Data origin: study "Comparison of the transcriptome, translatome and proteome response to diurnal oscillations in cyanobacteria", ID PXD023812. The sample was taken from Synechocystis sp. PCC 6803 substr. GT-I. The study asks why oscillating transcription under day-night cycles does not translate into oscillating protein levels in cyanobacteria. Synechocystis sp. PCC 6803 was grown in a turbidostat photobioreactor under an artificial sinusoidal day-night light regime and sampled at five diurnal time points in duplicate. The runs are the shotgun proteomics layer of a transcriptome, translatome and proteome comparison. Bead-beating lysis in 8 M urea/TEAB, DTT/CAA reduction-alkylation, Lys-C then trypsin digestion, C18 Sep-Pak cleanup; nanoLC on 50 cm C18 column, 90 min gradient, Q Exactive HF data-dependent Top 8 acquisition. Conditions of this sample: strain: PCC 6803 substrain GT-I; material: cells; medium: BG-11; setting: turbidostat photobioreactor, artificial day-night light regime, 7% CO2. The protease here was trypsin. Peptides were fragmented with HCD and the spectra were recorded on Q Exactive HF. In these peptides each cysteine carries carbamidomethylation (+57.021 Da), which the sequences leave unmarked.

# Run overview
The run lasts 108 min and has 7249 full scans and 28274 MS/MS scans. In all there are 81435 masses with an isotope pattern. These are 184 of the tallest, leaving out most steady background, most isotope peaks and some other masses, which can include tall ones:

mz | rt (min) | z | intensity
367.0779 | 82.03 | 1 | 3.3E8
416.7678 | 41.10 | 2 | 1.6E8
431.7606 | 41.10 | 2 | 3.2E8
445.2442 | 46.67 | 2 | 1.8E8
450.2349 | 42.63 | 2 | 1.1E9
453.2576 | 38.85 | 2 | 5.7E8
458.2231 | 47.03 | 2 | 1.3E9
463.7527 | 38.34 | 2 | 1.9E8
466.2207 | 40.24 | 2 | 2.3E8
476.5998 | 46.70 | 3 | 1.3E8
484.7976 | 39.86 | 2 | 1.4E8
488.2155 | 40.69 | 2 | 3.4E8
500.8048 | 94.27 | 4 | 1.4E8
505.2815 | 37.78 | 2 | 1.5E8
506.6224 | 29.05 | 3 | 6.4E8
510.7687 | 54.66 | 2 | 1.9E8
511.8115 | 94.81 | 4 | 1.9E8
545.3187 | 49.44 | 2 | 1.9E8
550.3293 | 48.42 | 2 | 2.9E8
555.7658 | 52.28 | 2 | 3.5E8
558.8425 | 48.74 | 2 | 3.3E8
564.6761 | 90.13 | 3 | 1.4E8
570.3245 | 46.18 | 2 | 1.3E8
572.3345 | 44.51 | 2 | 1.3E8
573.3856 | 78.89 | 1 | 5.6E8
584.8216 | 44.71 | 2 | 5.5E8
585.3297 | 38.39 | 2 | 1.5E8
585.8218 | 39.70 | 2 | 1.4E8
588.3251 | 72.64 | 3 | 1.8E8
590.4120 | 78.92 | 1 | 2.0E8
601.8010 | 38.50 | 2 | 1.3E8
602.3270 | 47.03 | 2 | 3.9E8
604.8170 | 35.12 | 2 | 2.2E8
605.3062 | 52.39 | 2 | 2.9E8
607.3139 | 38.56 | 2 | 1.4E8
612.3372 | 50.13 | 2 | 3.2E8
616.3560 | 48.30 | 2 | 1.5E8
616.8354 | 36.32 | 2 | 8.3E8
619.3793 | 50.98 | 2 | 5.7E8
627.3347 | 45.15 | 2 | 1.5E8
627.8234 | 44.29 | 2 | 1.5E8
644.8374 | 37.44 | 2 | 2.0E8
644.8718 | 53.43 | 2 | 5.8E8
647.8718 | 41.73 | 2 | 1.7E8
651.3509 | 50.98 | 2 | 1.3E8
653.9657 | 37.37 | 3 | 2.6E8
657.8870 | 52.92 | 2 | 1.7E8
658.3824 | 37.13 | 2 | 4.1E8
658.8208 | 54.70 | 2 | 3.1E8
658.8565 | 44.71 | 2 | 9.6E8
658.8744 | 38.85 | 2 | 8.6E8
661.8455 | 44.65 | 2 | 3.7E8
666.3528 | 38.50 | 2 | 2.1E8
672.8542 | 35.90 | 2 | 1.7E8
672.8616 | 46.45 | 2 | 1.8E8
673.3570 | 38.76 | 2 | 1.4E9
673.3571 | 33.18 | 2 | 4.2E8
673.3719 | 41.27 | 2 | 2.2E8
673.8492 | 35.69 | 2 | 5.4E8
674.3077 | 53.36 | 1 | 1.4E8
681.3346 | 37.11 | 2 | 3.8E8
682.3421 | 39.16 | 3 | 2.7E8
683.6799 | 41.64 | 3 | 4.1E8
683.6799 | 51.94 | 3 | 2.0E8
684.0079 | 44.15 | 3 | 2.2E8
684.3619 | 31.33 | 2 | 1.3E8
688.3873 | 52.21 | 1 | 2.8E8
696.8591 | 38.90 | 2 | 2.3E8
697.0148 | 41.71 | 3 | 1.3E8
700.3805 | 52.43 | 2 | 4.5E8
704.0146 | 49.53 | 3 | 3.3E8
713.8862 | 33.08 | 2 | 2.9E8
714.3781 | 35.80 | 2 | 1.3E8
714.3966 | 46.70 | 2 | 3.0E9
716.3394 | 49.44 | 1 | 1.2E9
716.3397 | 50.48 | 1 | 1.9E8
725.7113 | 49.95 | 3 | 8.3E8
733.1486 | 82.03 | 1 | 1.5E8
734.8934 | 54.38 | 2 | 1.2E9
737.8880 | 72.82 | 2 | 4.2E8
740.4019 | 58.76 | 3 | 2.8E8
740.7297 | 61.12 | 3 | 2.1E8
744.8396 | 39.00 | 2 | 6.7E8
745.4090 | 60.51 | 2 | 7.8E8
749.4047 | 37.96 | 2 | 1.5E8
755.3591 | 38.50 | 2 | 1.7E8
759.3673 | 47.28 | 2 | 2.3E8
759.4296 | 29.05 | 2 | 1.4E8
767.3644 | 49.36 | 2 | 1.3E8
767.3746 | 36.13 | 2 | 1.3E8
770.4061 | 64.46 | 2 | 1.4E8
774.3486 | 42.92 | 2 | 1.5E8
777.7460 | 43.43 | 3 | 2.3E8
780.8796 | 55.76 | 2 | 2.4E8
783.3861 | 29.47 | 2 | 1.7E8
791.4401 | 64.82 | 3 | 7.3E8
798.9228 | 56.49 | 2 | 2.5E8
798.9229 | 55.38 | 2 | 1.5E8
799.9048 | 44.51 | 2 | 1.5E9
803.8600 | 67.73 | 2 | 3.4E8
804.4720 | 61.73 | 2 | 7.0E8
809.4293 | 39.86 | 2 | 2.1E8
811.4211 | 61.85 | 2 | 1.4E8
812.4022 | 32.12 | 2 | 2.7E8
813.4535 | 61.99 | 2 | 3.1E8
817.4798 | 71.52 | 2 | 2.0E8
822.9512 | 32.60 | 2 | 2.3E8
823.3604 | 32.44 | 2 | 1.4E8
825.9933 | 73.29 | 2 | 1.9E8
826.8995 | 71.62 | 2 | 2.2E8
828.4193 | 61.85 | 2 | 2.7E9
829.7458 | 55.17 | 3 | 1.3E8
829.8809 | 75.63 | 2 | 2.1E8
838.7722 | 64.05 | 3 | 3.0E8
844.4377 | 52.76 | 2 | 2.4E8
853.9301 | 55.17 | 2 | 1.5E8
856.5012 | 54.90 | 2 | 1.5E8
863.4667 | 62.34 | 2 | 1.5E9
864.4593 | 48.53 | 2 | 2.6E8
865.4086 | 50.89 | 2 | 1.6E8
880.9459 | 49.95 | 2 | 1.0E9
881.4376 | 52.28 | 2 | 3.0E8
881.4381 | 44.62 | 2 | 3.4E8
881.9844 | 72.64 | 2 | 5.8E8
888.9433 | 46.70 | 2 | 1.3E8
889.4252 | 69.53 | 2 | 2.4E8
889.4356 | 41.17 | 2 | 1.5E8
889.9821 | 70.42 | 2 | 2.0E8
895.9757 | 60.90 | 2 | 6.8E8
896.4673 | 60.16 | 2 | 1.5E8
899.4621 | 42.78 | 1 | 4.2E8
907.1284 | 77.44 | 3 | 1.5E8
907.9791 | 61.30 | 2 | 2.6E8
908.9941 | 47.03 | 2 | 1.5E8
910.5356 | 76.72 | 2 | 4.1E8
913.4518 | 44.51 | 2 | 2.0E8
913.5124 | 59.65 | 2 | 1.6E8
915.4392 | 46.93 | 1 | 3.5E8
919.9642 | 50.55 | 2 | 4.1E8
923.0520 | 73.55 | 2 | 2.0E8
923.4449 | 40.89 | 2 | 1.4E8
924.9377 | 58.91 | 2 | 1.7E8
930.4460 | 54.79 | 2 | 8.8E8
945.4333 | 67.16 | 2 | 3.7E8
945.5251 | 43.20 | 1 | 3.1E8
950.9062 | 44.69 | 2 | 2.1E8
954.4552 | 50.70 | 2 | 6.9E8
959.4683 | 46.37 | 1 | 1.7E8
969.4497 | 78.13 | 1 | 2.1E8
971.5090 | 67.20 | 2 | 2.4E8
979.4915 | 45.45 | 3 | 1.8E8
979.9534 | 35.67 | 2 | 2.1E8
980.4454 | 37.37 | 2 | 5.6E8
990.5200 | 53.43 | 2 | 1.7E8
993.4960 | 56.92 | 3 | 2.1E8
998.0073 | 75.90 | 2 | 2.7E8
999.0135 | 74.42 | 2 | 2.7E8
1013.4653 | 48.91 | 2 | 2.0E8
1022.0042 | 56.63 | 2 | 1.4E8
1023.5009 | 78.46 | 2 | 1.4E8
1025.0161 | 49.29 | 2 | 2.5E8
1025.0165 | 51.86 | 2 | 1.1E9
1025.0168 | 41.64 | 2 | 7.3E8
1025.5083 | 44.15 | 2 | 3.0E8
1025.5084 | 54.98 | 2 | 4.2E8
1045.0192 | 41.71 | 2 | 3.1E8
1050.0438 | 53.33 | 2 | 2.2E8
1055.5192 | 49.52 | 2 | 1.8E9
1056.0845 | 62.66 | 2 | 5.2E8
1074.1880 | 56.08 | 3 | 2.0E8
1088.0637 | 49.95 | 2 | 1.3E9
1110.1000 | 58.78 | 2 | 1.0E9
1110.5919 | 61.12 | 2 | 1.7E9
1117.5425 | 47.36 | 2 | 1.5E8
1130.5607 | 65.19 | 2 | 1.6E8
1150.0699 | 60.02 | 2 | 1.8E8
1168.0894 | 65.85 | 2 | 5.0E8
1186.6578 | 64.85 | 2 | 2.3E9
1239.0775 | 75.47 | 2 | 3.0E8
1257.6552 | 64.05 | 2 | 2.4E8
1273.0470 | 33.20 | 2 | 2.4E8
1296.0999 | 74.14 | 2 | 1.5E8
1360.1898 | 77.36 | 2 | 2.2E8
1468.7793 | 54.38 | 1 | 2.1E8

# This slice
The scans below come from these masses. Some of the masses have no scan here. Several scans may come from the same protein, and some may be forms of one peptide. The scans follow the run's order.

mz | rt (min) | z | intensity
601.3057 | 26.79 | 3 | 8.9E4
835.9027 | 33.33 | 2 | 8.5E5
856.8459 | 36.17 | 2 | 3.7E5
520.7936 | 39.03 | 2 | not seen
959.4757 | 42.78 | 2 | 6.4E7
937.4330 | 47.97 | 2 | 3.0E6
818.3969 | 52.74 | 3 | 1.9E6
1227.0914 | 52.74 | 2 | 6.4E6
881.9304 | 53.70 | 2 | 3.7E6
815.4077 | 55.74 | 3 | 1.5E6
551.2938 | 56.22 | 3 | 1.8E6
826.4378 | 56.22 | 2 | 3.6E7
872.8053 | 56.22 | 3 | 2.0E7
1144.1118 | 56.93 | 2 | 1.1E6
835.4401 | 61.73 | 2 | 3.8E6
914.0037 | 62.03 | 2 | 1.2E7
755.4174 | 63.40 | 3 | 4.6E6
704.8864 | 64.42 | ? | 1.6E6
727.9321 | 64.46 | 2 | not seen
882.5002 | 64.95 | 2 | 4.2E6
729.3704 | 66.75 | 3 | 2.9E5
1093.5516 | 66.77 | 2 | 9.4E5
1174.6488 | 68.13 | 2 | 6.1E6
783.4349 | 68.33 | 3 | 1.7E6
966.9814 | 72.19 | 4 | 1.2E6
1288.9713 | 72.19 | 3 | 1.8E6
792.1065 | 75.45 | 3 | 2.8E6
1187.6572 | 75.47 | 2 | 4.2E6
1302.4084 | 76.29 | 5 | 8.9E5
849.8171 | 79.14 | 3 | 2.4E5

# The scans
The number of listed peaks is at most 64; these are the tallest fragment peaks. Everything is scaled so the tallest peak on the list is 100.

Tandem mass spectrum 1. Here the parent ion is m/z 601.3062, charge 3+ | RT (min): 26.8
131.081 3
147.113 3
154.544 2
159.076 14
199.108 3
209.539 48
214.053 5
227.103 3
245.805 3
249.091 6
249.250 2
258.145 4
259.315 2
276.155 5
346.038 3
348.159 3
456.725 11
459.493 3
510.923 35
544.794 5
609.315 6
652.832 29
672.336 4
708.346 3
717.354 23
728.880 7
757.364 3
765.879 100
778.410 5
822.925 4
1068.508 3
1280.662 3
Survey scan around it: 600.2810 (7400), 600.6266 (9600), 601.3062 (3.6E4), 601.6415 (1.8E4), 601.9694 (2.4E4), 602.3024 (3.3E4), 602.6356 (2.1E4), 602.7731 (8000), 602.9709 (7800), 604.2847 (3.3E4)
Identified fragments: 544.79 -> y10 2+ | 609.32 -> y11 2+ +E | 652.83 -> y12 2+ +S | 717.35 -> y13 2+ +E | 765.88 -> y14 2+ +P | 510.92 -> y14 3+ | 159.08 -> b2 +SA | 708.35 -> y13-H2O 2+ | 757.36 -> y14-NH3 2+ | 131.08 -> a2 | 199.11 -> internal PE-CO | 227.10 -> internal PE
Suggested sequence: SALPESESARTEQALGR
Assignment confidence: fairly high, 90%
From: Putative diflavin flavoprotein A 3 (dfa3, P74373)

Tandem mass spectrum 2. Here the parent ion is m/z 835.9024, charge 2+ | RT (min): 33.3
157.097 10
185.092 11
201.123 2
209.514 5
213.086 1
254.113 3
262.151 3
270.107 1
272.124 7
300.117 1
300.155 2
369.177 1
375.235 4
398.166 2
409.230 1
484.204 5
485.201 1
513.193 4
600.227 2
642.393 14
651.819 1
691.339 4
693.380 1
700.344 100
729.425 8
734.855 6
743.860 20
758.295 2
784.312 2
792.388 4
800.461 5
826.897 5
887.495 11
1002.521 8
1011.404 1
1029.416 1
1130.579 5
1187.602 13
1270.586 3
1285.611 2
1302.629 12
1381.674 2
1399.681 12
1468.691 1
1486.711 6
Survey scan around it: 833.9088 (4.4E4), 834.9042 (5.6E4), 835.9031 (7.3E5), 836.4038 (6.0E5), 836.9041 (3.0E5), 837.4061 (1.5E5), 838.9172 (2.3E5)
Identified fragments: 409.23 -> y3 +PHR | 693.38 -> y6 +GLN | 1270.59 -> y11 | 300.16 -> b3 +EVA | 201.12 -> a2
Suggested sequence: EVAVDTETMGLNPHR at M+2
Assignment confidence: low, 40%
From: Ribonuclease D (rnd, Q55641), if the peptide is right

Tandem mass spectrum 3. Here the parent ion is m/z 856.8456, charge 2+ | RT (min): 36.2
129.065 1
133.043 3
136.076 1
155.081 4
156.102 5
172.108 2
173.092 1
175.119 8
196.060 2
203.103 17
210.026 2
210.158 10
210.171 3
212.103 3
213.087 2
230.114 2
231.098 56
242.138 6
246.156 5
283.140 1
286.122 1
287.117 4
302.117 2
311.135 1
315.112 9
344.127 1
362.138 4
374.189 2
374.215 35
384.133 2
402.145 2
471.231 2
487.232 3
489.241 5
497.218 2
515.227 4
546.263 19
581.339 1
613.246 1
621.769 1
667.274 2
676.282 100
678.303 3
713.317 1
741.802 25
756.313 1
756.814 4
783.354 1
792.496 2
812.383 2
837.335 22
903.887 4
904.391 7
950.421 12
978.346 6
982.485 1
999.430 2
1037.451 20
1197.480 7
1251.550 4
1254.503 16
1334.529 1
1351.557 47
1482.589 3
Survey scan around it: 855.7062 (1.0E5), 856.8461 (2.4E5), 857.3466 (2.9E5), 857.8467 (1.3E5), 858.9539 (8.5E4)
Identified fragments: 175.12 -> y1 +R | 246.16 -> y2 +A | 374.22 -> y3 +Q | 489.24 -> y4 +N(deam) | 546.26 -> y5 +G | 837.34 -> y7 +CM | 950.42 -> y8 +L | 1037.45 -> y9 +S | 1197.48 -> y10 +C | 1254.50 -> y11 +G | 1351.56 -> y12 +P | 676.28 -> y12 2+ | 1482.59 -> y13 +M | 741.80 -> y13 2+ | 231.10 -> b2 +TE | 362.14 -> b3 +M | 471.23 -> y4-H2O | 1334.53 -> y12-NH3 | 667.27 -> y12-H2O 2+ | 213.09 -> b2-H2O | 344.13 -> b3-H2O | 203.10 -> a2 | 155.08 -> internal PG | 286.12 -> internal MPG | 315.11 -> internal PGC | 402.15 -> internal PGCS | 515.23 -> internal PGCSL | 133.04 -> imm. C(cam)
Suggested sequence: TEMPGCSLCMGN(deam)QAR
Assignment confidence: fairly high, 95%
Lower-ranked matches: TEMPGCSLCMGNQ(deam)AR, very low, 5%
The fragments leave the site open.
From: Aconitate hydratase B (acnB, P74582)

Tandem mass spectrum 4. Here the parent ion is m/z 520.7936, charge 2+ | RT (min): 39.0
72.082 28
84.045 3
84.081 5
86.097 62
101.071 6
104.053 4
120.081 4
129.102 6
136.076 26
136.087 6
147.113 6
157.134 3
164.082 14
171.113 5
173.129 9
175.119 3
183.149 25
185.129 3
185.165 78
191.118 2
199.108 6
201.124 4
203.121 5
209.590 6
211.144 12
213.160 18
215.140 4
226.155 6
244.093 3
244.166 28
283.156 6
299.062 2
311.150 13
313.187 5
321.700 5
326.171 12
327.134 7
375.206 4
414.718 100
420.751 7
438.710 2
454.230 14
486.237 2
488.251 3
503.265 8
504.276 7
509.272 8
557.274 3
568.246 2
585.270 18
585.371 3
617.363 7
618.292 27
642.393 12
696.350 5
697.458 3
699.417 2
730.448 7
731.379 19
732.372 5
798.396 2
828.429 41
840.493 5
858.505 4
Identified fragments: 147.11 -> y1 +K | 244.17 -> y2 +P | 375.21 -> y3 +M | 503.27 -> y4 +Q | 618.29 -> y5 +D | 731.38 -> y6 +L | 828.43 -> y7 +P | 414.72 -> y7 2+ | 213.16 -> b2 +VI | 129.10 -> y1-H2O | 226.16 -> y2-H2O | 486.24 -> y4-NH3 | 185.17 -> a2 | 183.15 -> internal IP-CO | 211.14 -> internal IP | 244.09 -> internal DQ | 326.17 -> internal PLD | 454.23 -> internal PLDQ | 585.27 -> internal PLDQM | 72.08 -> imm. V | 84.05 -> imm. Q-NH3 | 84.08 -> imm. K-NH3 | 86.10 -> imm. L/I | 101.07 -> imm. Q | 104.05 -> imm. M
Suggested sequence: VIPLDQMPK
Assignment confidence: high, 99%
From: Aconitate hydratase B (acnB, P74582)

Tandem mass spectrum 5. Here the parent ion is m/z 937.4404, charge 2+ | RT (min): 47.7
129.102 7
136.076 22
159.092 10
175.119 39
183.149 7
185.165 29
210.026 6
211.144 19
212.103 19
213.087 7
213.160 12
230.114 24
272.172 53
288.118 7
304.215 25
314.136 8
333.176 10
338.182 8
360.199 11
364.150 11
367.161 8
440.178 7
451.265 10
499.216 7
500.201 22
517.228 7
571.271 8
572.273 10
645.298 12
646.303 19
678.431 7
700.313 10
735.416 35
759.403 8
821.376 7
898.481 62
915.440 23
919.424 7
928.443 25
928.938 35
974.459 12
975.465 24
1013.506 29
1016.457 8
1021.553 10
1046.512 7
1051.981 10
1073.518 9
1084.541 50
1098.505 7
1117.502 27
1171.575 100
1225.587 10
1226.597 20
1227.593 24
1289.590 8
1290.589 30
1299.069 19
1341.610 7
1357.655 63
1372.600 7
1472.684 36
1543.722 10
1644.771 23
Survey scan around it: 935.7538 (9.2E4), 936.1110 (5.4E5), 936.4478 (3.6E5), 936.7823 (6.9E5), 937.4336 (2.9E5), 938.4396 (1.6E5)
Identified fragments: 175.12 -> y1 +R | 338.18 -> y2 +Y | 451.27 -> y3 +L | 735.42 -> y6 +GQV | 898.48 -> y7 +Y | 1013.51 -> y8 +D | 1084.54 -> y9 +A | 1171.58 -> y10 +S | 1357.66 -> y11 +W | 1472.68 -> y12 +D | 1543.72 -> y13 +A | 1644.77 -> y14 +T | 230.11 -> b2 +QT | 517.23 -> b5 +TAD | 212.10 -> b2-H2O | 213.09 -> b2-NH3 | 314.14 -> b3-NH3 | 499.22 -> b5-H2O | 500.20 -> b5-NH3 | 928.44 -> precursor-H2O 2+ | 185.17 -> internal VL-CO | 213.16 -> internal VL | 288.12 -> internal TAD | 136.08 -> imm. Y | 159.09 -> imm. W | 928.94 -> precursor-H2O 2+ iso1
Suggested sequence: QTTADWSADYGQVLYR
Assignment confidence: high, 99%
From: Slr0338 protein (slr0338, Q55548)

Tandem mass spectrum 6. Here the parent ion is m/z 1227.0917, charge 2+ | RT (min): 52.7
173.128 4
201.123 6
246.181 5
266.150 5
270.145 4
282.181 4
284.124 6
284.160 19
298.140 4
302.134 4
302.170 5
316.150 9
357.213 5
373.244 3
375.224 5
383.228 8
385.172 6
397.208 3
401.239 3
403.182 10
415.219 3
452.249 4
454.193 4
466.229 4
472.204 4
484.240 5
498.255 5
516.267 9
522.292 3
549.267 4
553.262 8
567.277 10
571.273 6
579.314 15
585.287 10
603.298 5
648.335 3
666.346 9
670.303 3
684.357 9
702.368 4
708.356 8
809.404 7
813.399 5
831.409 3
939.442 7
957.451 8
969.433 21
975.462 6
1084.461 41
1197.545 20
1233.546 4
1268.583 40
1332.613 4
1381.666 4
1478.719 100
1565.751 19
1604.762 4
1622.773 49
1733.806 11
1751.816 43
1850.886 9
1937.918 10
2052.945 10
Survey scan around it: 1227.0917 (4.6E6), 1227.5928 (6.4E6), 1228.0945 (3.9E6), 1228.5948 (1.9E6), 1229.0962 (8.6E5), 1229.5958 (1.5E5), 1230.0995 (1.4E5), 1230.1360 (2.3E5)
Identified fragments: 246.18 -> y2 +VK | 375.22 -> y3 +E | 522.29 -> y4 +F | 579.31 -> y5 +G | 708.36 -> y6 +E | 809.40 -> y7 +T | 969.43 -> y8 +C | 1084.46 -> y9 +D | 1197.55 -> y10 +I | 1268.58 -> y11 +A | 1381.67 -> y12 +I | 1478.72 -> y13 +P | 1565.75 -> y14 +S | 1622.77 -> y15 +G | 1751.82 -> y16 +E | 1850.89 -> y17 +V | 1937.92 -> y18 +S | 2052.95 -> y19 +D | 201.12 -> b2 +LS | 302.17 -> b3 +T | 401.24 -> b4 +V | 516.27 -> b5 +D | 603.30 -> b6 +S | 702.37 -> b7 +V | 831.41 -> b8 +E | 975.46 -> b10 +GS | 357.21 -> y3-H2O | 1604.76 -> y15-H2O | 1733.81 -> y16-H2O | 284.16 -> b3-H2O | 383.23 -> b4-H2O | 498.26 -> b5-H2O | 585.29 -> b6-H2O | 684.36 -> b7-H2O | 813.40 -> b8-H2O | 957.45 -> b10-H2O | 173.13 -> a2 | 373.24 -> a4 | 282.18 -> internal PIA | 284.12 -> internal VDS-H2O | 298.14 -> internal TVD-H2O | 302.13 -> internal VDS | 316.15 -> internal TVD | 403.18 -> internal STVD
Suggested sequence: LSTVDSVEGSPIAIDCTEGFEVK
Assignment confidence: high, 99%
From: Uncharacterized protein sll1735 (sll1735, P73392)

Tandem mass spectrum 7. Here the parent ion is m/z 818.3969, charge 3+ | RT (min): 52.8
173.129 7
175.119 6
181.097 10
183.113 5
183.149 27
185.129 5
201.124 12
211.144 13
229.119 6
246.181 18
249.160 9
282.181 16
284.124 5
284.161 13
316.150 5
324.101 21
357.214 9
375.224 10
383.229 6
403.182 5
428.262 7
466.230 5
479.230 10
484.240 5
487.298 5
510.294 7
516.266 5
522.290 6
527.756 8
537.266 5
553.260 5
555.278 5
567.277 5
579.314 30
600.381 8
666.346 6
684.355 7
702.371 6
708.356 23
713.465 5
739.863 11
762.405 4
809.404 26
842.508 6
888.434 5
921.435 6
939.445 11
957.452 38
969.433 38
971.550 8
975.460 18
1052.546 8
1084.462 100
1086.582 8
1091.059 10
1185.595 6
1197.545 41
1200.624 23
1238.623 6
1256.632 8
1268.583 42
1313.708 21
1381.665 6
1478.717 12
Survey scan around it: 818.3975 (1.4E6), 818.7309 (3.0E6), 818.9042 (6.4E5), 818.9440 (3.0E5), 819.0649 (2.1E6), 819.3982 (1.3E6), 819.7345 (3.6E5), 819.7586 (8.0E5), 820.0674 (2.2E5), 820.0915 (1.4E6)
Same neutral mass as scan 6, at another charge and at about the same time. Recurring here: scan 6's y6, y7, y8, y9, y10, y11, y12 and y13.
Identified fragments: 246.18 -> y2 +VK | 375.22 -> y3 +E | 522.29 -> y4 +F | 579.31 -> y5 +G | 708.36 -> y6 +E | 809.40 -> y7 +T | 969.43 -> y8 +C | 1084.46 -> y9 +D | 1197.55 -> y10 +I | 1268.58 -> y11 +A | 1381.67 -> y12 +I | 1478.72 -> y13 +P | 739.86 -> y13 2+ | 201.12 -> b2 +LS | 516.27 -> b5 +TVD | 702.37 -> b7 +SV | 888.43 -> b9 +EG | 975.46 -> b10 +S | 1185.60 -> b12 +PI | 1256.63 -> b13 +A | 357.21 -> y3-H2O | 183.11 -> b2-H2O | 284.16 -> b3-H2O | 383.23 -> b4-H2O | 684.36 -> b7-H2O | 957.45 -> b10-H2O | 1238.62 -> b13-H2O | 173.13 -> a2 | 183.15 -> internal PI-CO | 185.13 -> internal IA | 211.14 -> internal PI | 229.12 -> internal VE | 282.18 -> internal PIA | 316.15 -> internal TVD | 403.18 -> internal STVD | 510.29 -> internal PIAID
Suggested sequence: LSTVDSVEGSPIAIDCTEGFEVK
Assignment confidence: high, 99%
From: Uncharacterized protein sll1735 (sll1735, P73392)

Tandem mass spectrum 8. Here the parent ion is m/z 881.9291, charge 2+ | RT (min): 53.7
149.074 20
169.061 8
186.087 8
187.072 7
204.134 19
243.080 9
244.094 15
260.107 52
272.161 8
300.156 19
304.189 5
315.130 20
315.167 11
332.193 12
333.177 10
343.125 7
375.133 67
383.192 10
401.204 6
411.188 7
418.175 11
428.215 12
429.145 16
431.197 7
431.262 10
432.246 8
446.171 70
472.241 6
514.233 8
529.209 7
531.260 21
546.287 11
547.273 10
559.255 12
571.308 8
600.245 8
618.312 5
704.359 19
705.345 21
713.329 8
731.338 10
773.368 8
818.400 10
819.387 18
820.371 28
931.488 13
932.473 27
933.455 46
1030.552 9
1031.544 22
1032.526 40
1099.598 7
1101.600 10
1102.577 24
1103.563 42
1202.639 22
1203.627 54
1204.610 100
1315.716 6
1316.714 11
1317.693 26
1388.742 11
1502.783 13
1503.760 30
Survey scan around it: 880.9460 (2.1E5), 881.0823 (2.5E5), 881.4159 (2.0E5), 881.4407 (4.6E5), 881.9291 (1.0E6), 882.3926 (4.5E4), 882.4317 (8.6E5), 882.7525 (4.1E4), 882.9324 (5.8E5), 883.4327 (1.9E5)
Identified fragments: -
Suggested sequence: unassigned

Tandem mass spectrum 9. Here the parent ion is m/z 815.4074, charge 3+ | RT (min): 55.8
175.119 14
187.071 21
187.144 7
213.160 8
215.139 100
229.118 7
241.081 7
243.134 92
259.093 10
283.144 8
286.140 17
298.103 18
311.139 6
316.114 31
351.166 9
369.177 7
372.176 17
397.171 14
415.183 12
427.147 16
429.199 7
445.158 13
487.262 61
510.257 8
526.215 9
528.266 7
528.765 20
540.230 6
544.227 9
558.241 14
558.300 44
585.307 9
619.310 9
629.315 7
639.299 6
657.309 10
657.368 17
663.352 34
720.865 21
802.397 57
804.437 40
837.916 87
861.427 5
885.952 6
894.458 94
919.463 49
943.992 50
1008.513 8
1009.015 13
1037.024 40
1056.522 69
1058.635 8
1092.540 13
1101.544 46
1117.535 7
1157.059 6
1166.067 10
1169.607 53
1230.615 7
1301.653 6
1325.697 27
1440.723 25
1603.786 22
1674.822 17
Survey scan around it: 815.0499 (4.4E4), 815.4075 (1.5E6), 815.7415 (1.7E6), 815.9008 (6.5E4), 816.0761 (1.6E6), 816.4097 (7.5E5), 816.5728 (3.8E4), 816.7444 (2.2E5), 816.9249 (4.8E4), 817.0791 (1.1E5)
Identified fragments: 175.12 -> y1 +R | 487.26 -> y4 +PQS | 558.30 -> y5 +A | 657.37 -> y6 +V | 804.44 -> y7 +F | 919.46 -> y8 +D | 1056.52 -> y9 +H | 528.77 -> y9 2+ | 1169.61 -> y10 +L | 585.31 -> y10 2+ | 1325.70 -> y12 +GV | 663.35 -> y12 2+ | 1440.72 -> y13 +D | 720.87 -> y13 2+ | 1603.79 -> y14 +Y | 802.40 -> y14 2+ | 1674.82 -> y15 +A | 837.92 -> y15 2+ | 894.46 -> y16 2+ +L | 943.99 -> y17 2+ +V | 1008.51 -> y18 2+ +E | 1037.02 -> y19 2+ +G | 1101.54 -> y20 2+ +E | 1166.07 -> y21 2+ +E | 243.13 -> b2 +IE | 372.18 -> b3 +E | 429.20 -> b4 +G | 558.24 -> b5 +E | 657.31 -> b6 +V | 885.95 -> y16-NH3 2+ | 1092.54 -> y20-H2O 2+ | 1157.06 -> y21-H2O 2+ | 540.23 -> b5-H2O | 639.30 -> b6-H2O | 215.14 -> a2 | 629.32 -> a6 | 187.07 -> internal EG | 213.16 -> internal VL | 229.12 -> internal EV | 241.08 -> internal EE-H2O | 259.09 -> internal EE | 286.14 -> internal GEV | 298.10 -> internal EEG-H2O | 316.11 -> internal EEG | 415.18 -> internal EGEV | 445.16 -> internal EEGE | 1009.02 -> y18 2+ iso1
Suggested sequence: IEEGEVLAYDGVLHDFVAPQSR
Assignment confidence: high, 99%
From: Carbonic anhydrase (ccaA, Q54735)

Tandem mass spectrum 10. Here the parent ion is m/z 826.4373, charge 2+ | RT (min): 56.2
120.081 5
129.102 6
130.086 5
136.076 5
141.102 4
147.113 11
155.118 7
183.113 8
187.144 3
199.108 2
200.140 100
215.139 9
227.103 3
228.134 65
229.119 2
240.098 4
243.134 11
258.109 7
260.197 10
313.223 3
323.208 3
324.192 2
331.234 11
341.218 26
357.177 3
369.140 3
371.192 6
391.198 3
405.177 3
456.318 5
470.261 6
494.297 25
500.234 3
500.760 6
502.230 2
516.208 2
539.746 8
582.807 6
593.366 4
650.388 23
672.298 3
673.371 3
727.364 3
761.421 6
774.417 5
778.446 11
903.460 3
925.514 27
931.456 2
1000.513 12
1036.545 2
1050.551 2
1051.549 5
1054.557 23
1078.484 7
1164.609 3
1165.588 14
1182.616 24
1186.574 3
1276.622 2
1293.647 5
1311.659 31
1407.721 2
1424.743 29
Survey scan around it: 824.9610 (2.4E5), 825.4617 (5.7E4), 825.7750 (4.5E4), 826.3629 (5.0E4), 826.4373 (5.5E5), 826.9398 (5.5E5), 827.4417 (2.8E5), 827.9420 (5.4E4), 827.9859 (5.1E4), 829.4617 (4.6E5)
Identified fragments: 147.11 -> y1 +K | 260.20 -> y2 +L | 331.23 -> y3 +A | 494.30 -> y4 +Y | 593.37 -> y5 +V | 650.39 -> y6 +G | 778.45 -> y7 +Q | 925.51 -> y8 +F | 1054.56 -> y9 +E | 1182.62 -> y10 +Q | 1311.66 -> y11 +E | 1424.74 -> y12 +L | 228.13 -> b2 +NI | 341.22 -> b3 +L | 470.26 -> b4 +E | 727.36 -> b6 +QE | 129.10 -> y1-H2O | 130.09 -> y1-NH3 | 761.42 -> y7-NH3 | 1036.55 -> y9-H2O | 1164.61 -> y10-H2O | 1165.59 -> y10-NH3 | 582.81 -> y10-H2O 2+ | 1293.65 -> y11-H2O | 1407.72 -> y12-NH3 | 323.21 -> b3-H2O | 324.19 -> b3-NH3 | 200.14 -> a2 | 313.22 -> a3 | 215.14 -> internal LE-CO | 240.10 -> internal EQ-H2O | 243.13 -> internal LE | 258.11 -> internal EQ | 371.19 -> internal LEQ | 391.20 -> internal GVYA | 405.18 -> internal QEF | 500.23 -> internal LEQE | 120.08 -> imm. F | 136.08 -> imm. Y
Suggested sequence: NILEQEFQGVYALK
Assignment confidence: high, 99%
From: Circadian clock oscillator protein KaiB1 (kaiB1, P74645)

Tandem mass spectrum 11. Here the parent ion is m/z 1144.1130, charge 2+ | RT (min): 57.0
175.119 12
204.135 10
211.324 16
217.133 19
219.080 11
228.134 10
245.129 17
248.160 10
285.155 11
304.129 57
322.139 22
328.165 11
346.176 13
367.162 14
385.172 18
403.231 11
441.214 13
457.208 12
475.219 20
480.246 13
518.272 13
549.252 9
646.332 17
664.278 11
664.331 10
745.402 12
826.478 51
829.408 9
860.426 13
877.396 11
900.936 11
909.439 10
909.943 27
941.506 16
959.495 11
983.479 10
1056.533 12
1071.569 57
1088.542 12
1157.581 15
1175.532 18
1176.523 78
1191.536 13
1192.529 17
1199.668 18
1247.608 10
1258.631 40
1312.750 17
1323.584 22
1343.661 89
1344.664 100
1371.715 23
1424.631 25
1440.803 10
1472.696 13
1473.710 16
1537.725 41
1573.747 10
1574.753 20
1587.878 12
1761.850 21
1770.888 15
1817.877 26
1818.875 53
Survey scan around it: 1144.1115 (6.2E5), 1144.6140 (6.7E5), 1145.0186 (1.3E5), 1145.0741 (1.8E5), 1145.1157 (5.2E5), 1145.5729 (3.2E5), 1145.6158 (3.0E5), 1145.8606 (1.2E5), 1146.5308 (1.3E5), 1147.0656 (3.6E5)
Identified fragments: 175.12 -> y1 +R | 403.23 -> y3 +EV | 1071.57 -> y9 | 1199.67 -> y10 +K | 1312.75 -> y11 +L | 1440.80 -> y12 +Q | 1587.88 -> y13 +F | 385.17 -> b4 | 367.16 -> b4-H2O | 480.25 -> b5-H2O | 829.41 -> b8-H2O
Suggested sequence: (+26)-AGETITTFQLKPETILDEVR
Assignment confidence: very low, 35%
From: Aconitate hydratase B (acnB, P74582), if the peptide is right

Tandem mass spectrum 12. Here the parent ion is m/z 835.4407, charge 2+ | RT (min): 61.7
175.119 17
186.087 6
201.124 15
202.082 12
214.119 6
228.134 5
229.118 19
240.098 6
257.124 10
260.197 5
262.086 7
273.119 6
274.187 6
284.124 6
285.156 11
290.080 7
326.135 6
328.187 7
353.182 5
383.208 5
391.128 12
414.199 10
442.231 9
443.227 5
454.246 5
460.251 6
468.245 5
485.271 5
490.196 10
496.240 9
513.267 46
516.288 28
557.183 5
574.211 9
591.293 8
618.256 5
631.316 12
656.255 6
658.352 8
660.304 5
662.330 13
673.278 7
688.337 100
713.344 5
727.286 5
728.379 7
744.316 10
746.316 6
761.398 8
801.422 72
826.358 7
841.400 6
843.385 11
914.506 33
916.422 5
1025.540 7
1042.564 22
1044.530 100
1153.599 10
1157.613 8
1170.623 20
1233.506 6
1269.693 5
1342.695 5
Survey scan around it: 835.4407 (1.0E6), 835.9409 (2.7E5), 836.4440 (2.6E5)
Identified fragments: 460.25 -> y4 | 591.29 -> y5 +M | 662.33 -> y6 +A | 761.40 -> y7 +V | 1044.53 -> y9 +PW | 1157.61 -> y10 +I | 1342.70 -> y12 +NA | 229.12 -> b2 +DI | 328.19 -> b3 +V | 442.23 -> b4 +N | 513.27 -> b5 +A | 443.23 -> y4-NH3 | 496.24 -> b5-NH3 | 201.12 -> a2 | 485.27 -> a5 | 285.16 -> internal VNA | 383.21 -> internal PWV | 454.25 -> internal PWVA | 713.34 -> internal PWVAMQ
Suggested sequence: DIVNAIPWVAMQQGK
Assignment confidence: high, 99%
From: Aconitate hydratase B (acnB, P74582)

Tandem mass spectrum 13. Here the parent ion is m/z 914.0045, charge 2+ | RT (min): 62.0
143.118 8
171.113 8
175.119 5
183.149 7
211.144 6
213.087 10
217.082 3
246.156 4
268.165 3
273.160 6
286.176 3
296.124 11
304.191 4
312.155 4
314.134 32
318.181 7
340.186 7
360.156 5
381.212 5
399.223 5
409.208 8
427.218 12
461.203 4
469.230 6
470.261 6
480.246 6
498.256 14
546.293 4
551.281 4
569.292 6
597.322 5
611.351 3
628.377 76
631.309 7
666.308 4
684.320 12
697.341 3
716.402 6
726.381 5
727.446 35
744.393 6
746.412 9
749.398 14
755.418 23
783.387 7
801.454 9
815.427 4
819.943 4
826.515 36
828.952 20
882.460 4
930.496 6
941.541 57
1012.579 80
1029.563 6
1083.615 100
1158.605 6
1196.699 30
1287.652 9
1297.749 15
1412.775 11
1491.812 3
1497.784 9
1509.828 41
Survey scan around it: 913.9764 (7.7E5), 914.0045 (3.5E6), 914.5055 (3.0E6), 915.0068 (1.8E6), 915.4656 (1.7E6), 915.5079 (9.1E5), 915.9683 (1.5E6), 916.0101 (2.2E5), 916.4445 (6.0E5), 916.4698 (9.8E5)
Identified fragments: -
Suggested sequence: no confident match

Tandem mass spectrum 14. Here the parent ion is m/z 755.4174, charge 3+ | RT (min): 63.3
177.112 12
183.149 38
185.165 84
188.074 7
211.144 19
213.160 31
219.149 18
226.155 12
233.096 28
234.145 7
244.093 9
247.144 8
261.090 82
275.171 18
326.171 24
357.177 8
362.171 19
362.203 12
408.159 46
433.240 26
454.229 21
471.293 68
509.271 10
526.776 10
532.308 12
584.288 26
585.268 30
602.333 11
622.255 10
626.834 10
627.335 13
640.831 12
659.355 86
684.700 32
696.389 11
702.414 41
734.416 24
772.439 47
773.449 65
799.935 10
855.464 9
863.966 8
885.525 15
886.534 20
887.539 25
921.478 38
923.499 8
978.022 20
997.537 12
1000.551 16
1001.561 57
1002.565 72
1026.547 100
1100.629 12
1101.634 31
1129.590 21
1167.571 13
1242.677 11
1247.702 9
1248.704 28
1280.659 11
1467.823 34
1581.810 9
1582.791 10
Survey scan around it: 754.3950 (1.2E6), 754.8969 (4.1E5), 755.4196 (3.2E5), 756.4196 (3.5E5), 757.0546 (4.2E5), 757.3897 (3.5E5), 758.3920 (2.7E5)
Relative to scan 4, this peptide measures about 1223.66 Da heavier. Shared peaks include that scan's b2. Shifted by that mass, divided by the ion's charge: scan 4's y2 to 1467.82 (y14 here), y7 2+ to 1026.55 (y19 2+ here).
Identified fragments: 275.17 -> y3 +GAK | 471.29 -> y5 +PV | 602.33 -> y6 +M | 659.36 -> y7 +G | 772.44 -> y8 +L | 885.53 -> y9 +I | 1000.55 -> y10 +D | 1129.59 -> y11 +E | 1242.68 -> y12 +I | 1467.82 -> y14 +PK | 734.42 -> y14 2+ | 799.94 -> y15 2+ +M | 863.97 -> y16 2+ +Q | 921.48 -> y17 2+ +D | 978.02 -> y18 2+ +L | 1026.55 -> y19 2+ +P | 684.70 -> y19 3+ | 213.16 -> b2 +VI | 185.17 -> a2 | 183.15 -> internal IP-CO | 211.14 -> internal IP | 226.16 -> internal PK | 244.09 -> internal DQ | 326.17 -> internal PLD | 357.18 -> internal LDQ | 454.23 -> internal PLDQ | 585.27 -> internal PLDQM | 696.39 -> internal PKIEDI
Suggested sequence: VIPLDQMPKIEDILGMPVGAK
Assignment confidence: high, 99%
From: Aconitate hydratase B (acnB, P74582)

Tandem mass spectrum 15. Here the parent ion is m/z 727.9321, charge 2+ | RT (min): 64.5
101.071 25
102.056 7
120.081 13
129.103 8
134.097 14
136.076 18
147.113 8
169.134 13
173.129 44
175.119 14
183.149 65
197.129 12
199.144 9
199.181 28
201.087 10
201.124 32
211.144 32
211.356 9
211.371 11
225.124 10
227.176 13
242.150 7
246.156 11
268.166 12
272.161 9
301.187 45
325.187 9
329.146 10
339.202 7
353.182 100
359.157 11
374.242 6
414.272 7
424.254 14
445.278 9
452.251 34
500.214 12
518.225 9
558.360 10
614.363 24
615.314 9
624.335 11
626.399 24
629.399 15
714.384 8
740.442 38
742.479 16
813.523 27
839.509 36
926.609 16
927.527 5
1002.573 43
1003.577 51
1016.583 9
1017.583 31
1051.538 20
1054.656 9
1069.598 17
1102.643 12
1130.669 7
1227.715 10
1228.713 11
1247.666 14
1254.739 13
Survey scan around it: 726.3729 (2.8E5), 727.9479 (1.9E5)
Identified fragments: 147.11 -> y1 +K | 374.24 -> y3 +NL | 445.28 -> y4 +A | 558.36 -> y5 +I | 629.40 -> y6 +A | 742.48 -> y7 +L | 813.52 -> y8 +A | 926.61 -> y9 +L | 1054.66 -> y10 +Q | 1254.74 -> y12 +AE | 201.12 -> b2 +TV | 272.16 -> b3 +A | 129.10 -> y1-H2O | 624.34 -> b6-H2O | 173.13 -> a2 | 101.07 -> imm. Q | 102.06 -> imm. E
Suggested sequence: TVAEQLALAIANLK
Assignment confidence: high, 99%
From: Slr0302 protein (slr0302, Q55906)

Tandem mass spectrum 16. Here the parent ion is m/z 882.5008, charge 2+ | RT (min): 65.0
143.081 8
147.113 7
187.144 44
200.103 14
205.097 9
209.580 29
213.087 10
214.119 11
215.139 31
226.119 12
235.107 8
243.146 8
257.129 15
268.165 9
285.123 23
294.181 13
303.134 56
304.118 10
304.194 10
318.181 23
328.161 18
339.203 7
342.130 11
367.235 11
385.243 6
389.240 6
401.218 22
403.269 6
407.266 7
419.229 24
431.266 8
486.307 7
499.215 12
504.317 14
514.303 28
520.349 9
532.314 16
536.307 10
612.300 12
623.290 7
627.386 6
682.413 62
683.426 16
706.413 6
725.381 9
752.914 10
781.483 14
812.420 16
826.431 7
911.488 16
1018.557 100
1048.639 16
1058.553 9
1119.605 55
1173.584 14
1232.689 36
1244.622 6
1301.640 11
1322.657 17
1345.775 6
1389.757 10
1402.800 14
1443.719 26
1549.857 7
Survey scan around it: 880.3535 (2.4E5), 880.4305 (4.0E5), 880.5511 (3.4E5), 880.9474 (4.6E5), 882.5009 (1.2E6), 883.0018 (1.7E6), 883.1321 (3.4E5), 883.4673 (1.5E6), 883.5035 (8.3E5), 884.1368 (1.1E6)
Identified fragments: 147.11 -> y1 +K | 294.18 -> y2 +F | 407.27 -> y3 +I | 520.35 -> y4 +I | 706.41 -> y6 +GE | 1018.56 -> y9 +PSQ | 1119.61 -> y10 +T | 1232.69 -> y11 +L | 1345.78 -> y12 +L | 1402.80 -> y13 +G | 1549.86 -> y14 +F | 215.14 -> b2 +TI | 419.23 -> b4 +FG | 532.31 -> b5 +L | 401.22 -> b4-H2O | 514.30 -> b5-H2O | 627.39 -> b6-H2O | 187.14 -> a2 | 504.32 -> a5 | 318.18 -> internal IFG | 385.24 -> internal GLLT | 431.27 -> internal IFGL | 499.22 -> internal PSQGE | 612.30 -> internal PSQGEI
Suggested sequence: TIFGLLTPSQGEIIFK
Assignment confidence: high, 99%
From: High-affinity branched-chain amino acid transport ATP-binding protein BraG (livF, P73650)

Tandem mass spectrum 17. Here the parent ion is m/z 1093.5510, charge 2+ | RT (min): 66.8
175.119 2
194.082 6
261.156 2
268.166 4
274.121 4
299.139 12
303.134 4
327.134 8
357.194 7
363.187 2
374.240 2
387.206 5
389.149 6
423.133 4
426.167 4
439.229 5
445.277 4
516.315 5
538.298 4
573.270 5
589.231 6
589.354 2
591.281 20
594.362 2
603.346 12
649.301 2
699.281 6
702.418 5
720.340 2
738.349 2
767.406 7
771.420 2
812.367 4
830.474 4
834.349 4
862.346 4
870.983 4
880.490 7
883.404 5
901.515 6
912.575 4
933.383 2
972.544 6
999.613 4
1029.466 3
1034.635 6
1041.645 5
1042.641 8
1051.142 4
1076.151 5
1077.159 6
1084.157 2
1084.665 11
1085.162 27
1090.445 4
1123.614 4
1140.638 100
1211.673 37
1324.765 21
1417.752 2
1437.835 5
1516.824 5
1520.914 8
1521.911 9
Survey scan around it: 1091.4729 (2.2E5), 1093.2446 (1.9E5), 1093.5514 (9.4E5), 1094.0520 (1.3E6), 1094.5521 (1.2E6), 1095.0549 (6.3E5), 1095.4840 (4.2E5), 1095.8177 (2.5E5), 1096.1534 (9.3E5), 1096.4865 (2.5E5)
Identified fragments: 261.16 -> y2 +NK | 374.24 -> y3 +L | 445.28 -> y4 +A | 516.32 -> y5 +A | 603.35 -> y6 +S | 702.42 -> y7 +V | 830.47 -> y8 +Q | 901.52 -> y9 +A | 972.54 -> y10 +A | 1140.64 -> y12 +PA | 1211.67 -> y13 +A | 1324.77 -> y14 +L | 1437.84 -> y15 +L | 327.13 -> b2 +YY | 589.23 -> b4 +FD | 862.35 -> b6 +CL | 1123.61 -> y12-NH3 | 299.14 -> a2 | 834.35 -> a6 | 274.12 -> internal CL | 387.21 -> internal CLL | 389.15 -> internal DCL | 423.13 -> internal FDC | 426.17 -> internal YFD | 439.23 -> internal PAAAQ | 538.30 -> internal PAAAQV
Suggested sequence: YYFDCLLAPAAAQVSAALNK
Assignment confidence: high, 99%
From: Putative diflavin flavoprotein A 3 (dfa3, P74373)

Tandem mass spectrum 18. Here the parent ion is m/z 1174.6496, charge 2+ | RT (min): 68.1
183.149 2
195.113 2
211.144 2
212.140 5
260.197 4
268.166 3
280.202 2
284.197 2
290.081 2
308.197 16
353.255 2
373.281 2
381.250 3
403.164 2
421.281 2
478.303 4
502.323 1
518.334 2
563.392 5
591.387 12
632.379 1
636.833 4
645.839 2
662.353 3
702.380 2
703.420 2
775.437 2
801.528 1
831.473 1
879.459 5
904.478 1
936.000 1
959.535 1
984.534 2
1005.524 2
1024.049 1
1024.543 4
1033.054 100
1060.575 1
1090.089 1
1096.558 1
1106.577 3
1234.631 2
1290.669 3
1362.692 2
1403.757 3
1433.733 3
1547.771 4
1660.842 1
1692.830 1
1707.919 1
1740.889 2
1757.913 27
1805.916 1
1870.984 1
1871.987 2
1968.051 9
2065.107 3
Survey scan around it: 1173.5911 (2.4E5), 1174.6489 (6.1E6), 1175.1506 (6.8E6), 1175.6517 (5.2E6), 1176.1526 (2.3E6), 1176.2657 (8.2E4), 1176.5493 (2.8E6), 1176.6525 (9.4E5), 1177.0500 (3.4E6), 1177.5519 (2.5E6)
Identified fragments: 260.20 -> y2 +LK | 373.28 -> y3 +L | 502.32 -> y4 +E | 662.35 -> y5 +C | 775.44 -> y6 +L | 904.48 -> y7 +E | 1005.52 -> y8 +T | 1106.58 -> y9 +T | 1234.63 -> y10 +Q | 1362.69 -> y11 +Q | 1433.73 -> y12 +A | 1547.77 -> y13 +N | 1757.91 -> y15 +PL | 879.46 -> y15 2+ | 1870.98 -> y16 +L | 936.00 -> y16 2+ | 1968.05 -> y17 +P | 984.53 -> y17 2+ | 2065.11 -> y18 +P | 1033.05 -> y18 2+ | 284.20 -> b3 +LGI | 381.25 -> b4 +P | 478.30 -> b5 +P | 591.39 -> b6 +L | 801.53 -> b8 +PL | 1740.89 -> y15-NH3 | 1024.05 -> y18-H2O 2+ | 1024.54 -> y18-NH3 2+ | 353.26 -> a4 | 563.39 -> a6 | 183.15 -> internal IP-CO | 195.11 -> internal PP | 211.14 -> internal IP | 268.17 -> internal GIP | 290.08 -> internal CE | 308.20 -> internal IPP | 403.16 -> internal ELC | 421.28 -> internal IPPL | 518.33 -> internal PPLPL | 632.38 -> internal PPLPLN | 1871.99 -> y16 iso1
Suggested sequence: LGIPPLPLNAQQTTELCELLK
Assignment confidence: high, 99%
From: Aconitate hydratase B (acnB, P74582)

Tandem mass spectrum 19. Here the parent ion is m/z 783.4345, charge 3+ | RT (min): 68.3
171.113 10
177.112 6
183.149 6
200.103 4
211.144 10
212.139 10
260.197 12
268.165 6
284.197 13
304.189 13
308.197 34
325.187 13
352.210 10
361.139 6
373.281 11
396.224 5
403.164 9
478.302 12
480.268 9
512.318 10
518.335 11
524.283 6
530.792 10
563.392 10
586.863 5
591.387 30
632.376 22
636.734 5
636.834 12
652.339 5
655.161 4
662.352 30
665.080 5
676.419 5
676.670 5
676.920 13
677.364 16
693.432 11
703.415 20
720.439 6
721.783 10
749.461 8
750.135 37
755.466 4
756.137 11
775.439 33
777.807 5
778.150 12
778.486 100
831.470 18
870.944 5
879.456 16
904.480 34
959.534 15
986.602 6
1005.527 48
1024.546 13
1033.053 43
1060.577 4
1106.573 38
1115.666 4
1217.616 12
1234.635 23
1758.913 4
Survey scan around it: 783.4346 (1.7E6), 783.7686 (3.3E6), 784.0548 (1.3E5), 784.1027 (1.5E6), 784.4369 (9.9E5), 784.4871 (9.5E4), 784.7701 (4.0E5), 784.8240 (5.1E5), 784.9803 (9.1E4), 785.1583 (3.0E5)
The same neutral mass as scan 18, in a different charge state and at about the same time. Shared peaks include that scan's y5, y6, y7, y8, y9, y10, y15 2+ and y18 2+.
Identified fragments: 260.20 -> y2 +LK | 373.28 -> y3 +L | 662.35 -> y5 +CE | 775.44 -> y6 +L | 904.48 -> y7 +E | 1005.53 -> y8 +T | 1106.57 -> y9 +T | 1234.64 -> y10 +Q | 879.46 -> y15 2+ | 1033.05 -> y18 2+ +PPL | 171.11 -> b2 +LG | 284.20 -> b3 +I | 478.30 -> b5 +PP | 591.39 -> b6 +L | 986.60 -> b10 | 1217.62 -> y10-NH3 | 870.94 -> y15-NH3 2+ | 1024.55 -> y18-NH3 2+ | 563.39 -> a6 | 183.15 -> internal IP-CO | 200.10 -> internal AQ | 211.14 -> internal IP | 268.17 -> internal GIP | 308.20 -> internal IPP | 325.19 -> internal PLN | 396.22 -> internal PLNA | 403.16 -> internal ELC | 518.34 -> internal PPLPL | 524.28 -> internal PLNAQ | 632.38 -> internal PPLPLN | 652.34 -> internal PLNAQQ
Suggested sequence: LGIPPLPLNAQQTTELCELLK
Assignment confidence: high, 99%
From: Aconitate hydratase B (acnB, P74582)

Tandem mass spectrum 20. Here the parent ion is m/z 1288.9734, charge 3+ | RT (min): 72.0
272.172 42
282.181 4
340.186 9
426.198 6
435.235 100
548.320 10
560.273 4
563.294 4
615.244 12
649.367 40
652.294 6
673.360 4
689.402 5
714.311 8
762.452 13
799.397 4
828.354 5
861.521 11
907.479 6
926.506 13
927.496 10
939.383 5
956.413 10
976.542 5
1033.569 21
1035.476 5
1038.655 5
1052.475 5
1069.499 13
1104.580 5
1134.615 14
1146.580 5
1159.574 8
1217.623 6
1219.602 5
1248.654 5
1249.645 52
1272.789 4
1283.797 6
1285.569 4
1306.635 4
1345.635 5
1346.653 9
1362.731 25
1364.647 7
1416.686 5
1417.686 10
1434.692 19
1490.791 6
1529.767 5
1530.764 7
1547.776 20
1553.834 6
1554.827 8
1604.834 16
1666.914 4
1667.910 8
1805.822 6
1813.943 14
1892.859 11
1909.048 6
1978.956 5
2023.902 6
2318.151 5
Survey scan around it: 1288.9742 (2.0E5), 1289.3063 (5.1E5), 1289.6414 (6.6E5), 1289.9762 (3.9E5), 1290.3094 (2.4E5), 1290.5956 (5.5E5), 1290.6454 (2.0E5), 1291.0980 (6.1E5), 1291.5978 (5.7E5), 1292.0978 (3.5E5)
Identified fragments: 272.17 -> y2 +PR | 435.24 -> y3 +Y | 548.32 -> y4 +I | 649.37 -> y5 +T | 762.45 -> y6 +I | 861.52 -> y7 +V | 976.54 -> y8 +D | 1033.57 -> y9 +G | 1134.62 -> y10 +T | 1249.65 -> y11 +N(deam) | 1362.73 -> y12 +L | 1490.79 -> y13 +Q | 1604.83 -> y14 +N | 1978.96 -> y17 +CDV | 2318.15 -> y20 +PIE | 1159.57 -> y20 2+ | 282.18 -> b3 +IAP | 689.40 -> b6 +IFF | 1104.58 -> b10 | 1219.60 -> b11 +D | 1306.64 -> b12 +S | 1434.69 -> b14 +GA | 1547.78 -> b15 +L | 673.36 -> y12-NH3 2+ | 1345.64 -> b13-H2O | 1416.69 -> b14-H2O | 1529.77 -> b15-H2O | 340.19 -> internal PIE | 615.24 -> internal PIECD | 714.31 -> internal PIECDV | 1530.76 -> b15-H2O iso1
Suggested sequence: IAPIFFNTAEDSGALPIECDVNQLN(deam)TGDVITIYPR
Assignment confidence: high, 99%
From: Aconitate hydratase B (acnB, P74582)

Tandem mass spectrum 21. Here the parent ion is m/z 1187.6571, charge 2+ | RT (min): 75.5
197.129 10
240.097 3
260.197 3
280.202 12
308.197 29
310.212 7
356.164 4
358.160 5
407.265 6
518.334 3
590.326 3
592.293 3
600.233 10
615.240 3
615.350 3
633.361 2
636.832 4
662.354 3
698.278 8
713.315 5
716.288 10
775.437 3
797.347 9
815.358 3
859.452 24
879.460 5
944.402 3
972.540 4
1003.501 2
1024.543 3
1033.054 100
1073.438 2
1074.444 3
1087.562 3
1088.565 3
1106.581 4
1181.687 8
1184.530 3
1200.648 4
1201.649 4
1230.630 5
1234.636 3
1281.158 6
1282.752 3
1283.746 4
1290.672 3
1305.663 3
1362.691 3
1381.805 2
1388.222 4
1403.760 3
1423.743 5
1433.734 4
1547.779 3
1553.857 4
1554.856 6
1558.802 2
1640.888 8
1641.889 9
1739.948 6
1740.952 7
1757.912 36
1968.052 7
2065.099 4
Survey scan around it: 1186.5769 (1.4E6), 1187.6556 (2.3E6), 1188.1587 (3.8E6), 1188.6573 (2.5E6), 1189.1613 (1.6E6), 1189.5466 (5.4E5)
Compared with scan 18, the neutral mass is about 26.01 Da heavier. Recurring here: that scan's y11, y12, y13, y15, y15 2+, y17, y18 and y18 2+. Shifted by that mass: scan 18's b3 to 310.21, b4 to 407.27.
Identified fragments: 260.20 -> y2 +LK | 662.35 -> y5 +CEL | 775.44 -> y6 +L | 1106.58 -> y9 +TTE | 1234.64 -> y10 +Q | 1362.69 -> y11 +Q | 1433.73 -> y12 +A | 1547.78 -> y13 +N | 1757.91 -> y15 +PL | 879.46 -> y15 2+ | 1968.05 -> y17 +PL | 2065.10 -> y18 +P | 1033.05 -> y18 2+ | 197.13 -> b2 +(+26)-LG | 310.21 -> b3 +I | 407.27 -> b4 +P | 1088.57 -> y9-H2O | 1024.54 -> y18-NH3 2+ | 308.20 -> internal IPP | 518.33 -> internal PPLPL
Suggested sequence: (+26)-LGIPPLPLNAQQTTELCELLK
Assignment confidence: fairly high, 85%
From: Aconitate hydratase B (acnB, P74582)

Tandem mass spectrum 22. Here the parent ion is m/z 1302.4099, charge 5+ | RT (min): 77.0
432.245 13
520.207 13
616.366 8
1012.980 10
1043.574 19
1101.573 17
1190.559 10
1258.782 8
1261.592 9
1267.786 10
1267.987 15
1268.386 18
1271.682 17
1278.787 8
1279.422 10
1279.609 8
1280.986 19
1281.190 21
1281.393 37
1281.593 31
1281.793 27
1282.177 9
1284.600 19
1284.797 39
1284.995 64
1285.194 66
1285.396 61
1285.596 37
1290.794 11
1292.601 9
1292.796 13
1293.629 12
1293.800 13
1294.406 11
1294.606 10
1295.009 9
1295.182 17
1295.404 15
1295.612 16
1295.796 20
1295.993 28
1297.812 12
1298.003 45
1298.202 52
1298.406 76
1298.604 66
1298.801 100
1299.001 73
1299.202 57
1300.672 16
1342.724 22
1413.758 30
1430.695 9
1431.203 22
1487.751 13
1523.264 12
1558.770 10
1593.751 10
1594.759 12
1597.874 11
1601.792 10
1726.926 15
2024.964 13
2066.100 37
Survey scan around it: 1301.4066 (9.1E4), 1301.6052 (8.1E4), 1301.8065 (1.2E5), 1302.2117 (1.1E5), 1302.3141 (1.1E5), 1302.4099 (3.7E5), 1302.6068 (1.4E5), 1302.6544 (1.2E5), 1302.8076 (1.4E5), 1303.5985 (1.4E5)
Identified fragments: -
Suggested sequence: unidentified

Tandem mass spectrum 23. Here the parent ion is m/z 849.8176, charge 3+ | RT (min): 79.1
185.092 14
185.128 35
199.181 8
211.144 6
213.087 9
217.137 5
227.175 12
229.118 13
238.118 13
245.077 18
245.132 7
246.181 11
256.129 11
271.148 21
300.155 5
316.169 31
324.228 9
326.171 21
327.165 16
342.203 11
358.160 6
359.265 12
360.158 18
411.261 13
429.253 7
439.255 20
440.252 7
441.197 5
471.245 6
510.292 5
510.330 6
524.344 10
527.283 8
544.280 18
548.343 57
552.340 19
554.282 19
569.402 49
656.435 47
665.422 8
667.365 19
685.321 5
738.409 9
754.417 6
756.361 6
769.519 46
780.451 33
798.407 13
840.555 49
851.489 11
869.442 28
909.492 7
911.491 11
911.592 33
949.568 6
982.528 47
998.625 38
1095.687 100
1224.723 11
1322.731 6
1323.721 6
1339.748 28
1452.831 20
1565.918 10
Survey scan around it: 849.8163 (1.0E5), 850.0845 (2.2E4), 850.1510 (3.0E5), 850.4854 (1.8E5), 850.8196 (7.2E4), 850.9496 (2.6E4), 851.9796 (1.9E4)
Identified fragments: 246.18 -> y2 +VK | 359.27 -> y3 +L | 569.40 -> y5 +PI | 656.44 -> y6 +S | 769.52 -> y7 +L | 840.56 -> y8 +A | 911.59 -> y9 +A | 998.63 -> y10 +S | 1095.69 -> y11 +P | 548.34 -> y11 2+ | 1224.72 -> y12 +E | 1339.75 -> y13 +D | 1452.83 -> y14 +L | 1565.92 -> y15 +L | 185.13 -> b2 +AL | 316.17 -> b3 +M | 429.25 -> b4 +L | 544.28 -> b5 +D | 756.36 -> b7 +PD | 869.44 -> b8 +L | 982.53 -> b9 +L | 1323.72 -> b12 +LLD | 1322.73 -> y13-NH3 | 185.09 -> internal PS | 199.18 -> internal LL-CO | 211.14 -> internal PI | 213.09 -> internal DP | 217.14 -> internal LM-CO | 227.18 -> internal LL | 229.12 -> internal LD | 238.12 -> internal PSA-H2O | 245.08 -> internal DE | 245.13 -> internal LM | 256.13 -> internal PSA | 324.23 -> internal PIL | 326.17 -> internal LDP | 327.17 -> internal PSAA | 342.20 -> internal DLL | 358.16 -> internal LDE | 360.16 -> internal MLD | 411.26 -> internal LSPI | 439.26 -> internal PDLL | 440.25 -> internal PSAAL | 441.20 -> internal LDPD | 471.25 -> internal LLDE | 527.28 -> internal PSAALS | 552.34 -> internal PDLLL | 665.42 -> internal PDLLLL
Suggested sequence: ALMLDPDLLLLDEPSAALSPILVK
Assignment confidence: high, 99%
From: High-affinity branched-chain amino acid transport ATP-binding protein BraG (livF, P73650)

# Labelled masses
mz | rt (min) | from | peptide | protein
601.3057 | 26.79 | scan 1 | SALPESESARTEQALGR | dfa3
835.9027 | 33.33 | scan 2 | EVAVDTETMGLNPHR at M+2 (only a guess) | rnd, if the peptide is right
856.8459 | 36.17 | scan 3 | TEMPGCSLCMGN(deam)QAR (site uncertain) | acnB
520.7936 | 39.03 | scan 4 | VIPLDQMPK | acnB
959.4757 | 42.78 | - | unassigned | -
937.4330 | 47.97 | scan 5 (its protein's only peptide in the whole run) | QTTADWSADYGQVLYR | Slr0338 protein (Q55548) (rests on one peptide)
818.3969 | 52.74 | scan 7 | LSTVDSVEGSPIAIDCTEGFEVK | sll1735
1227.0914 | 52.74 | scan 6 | LSTVDSVEGSPIAIDCTEGFEVK | sll1735
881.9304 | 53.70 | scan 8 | unassigned | -
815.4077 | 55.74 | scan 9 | IEEGEVLAYDGVLHDFVAPQSR | ccaA
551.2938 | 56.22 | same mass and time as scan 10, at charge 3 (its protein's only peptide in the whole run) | NILEQEFQGVYALK | kaiB1 (rests on one peptide)
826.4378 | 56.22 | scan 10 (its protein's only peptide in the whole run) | NILEQEFQGVYALK | kaiB1 (rests on one peptide)
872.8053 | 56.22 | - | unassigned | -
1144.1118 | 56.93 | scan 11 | (+26)-AGETITTFQLKPETILDEVR (only a guess) | acnB, if the peptide is right
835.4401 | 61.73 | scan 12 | DIVNAIPWVAMQQGK | acnB
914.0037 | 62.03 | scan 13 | unassigned | -
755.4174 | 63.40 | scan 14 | VIPLDQMPKIEDILGMPVGAK | acnB
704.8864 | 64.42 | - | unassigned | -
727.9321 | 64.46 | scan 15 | TVAEQLALAIANLK | Slr0302 protein (Q55906)
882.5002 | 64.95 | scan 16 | TIFGLLTPSQGEIIFK | livF
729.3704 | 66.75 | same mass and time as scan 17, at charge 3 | YYFDCLLAPAAAQVSAALNK | dfa3
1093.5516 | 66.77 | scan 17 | YYFDCLLAPAAAQVSAALNK | dfa3
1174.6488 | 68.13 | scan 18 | LGIPPLPLNAQQTTELCELLK | acnB
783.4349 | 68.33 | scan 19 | LGIPPLPLNAQQTTELCELLK | acnB
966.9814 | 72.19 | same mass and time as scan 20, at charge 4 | IAPIFFNTAEDSGALPIECDVNQLN(deam)TGDVITIYPR | acnB
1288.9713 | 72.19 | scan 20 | IAPIFFNTAEDSGALPIECDVNQLN(deam)TGDVITIYPR | acnB
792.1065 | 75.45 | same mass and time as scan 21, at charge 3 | (+26)-LGIPPLPLNAQQTTELCELLK | acnB
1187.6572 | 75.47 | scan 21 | (+26)-LGIPPLPLNAQQTTELCELLK | acnB
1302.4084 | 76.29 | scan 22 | unassigned | -
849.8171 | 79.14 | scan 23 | ALMLDPDLLLLDEPSAALSPILVK | livF

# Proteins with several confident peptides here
- Scans 1 and 17: 2 peptides of Putative diflavin flavoprotein A 3 (dfa3, P74373). These scans cover residues 222-241 and 435-451 of its 597 residues.
- Scans 3, 4, 12, 14, 18, 19, 20 and 21: 6 peptides of Aconitate hydratase B (acnB, P74582). These scans cover residues 15-35, 269-303, 538-552, 753-767 and 848-868 of its 868 residues. Scan 11 may belong here too.
- Scans 16 and 23: 2 peptides of High-affinity branched-chain amino acid transport ATP-binding protein BraG (livF, P73650). These scans cover residues 50-65 and 150-173 of its 240 residues.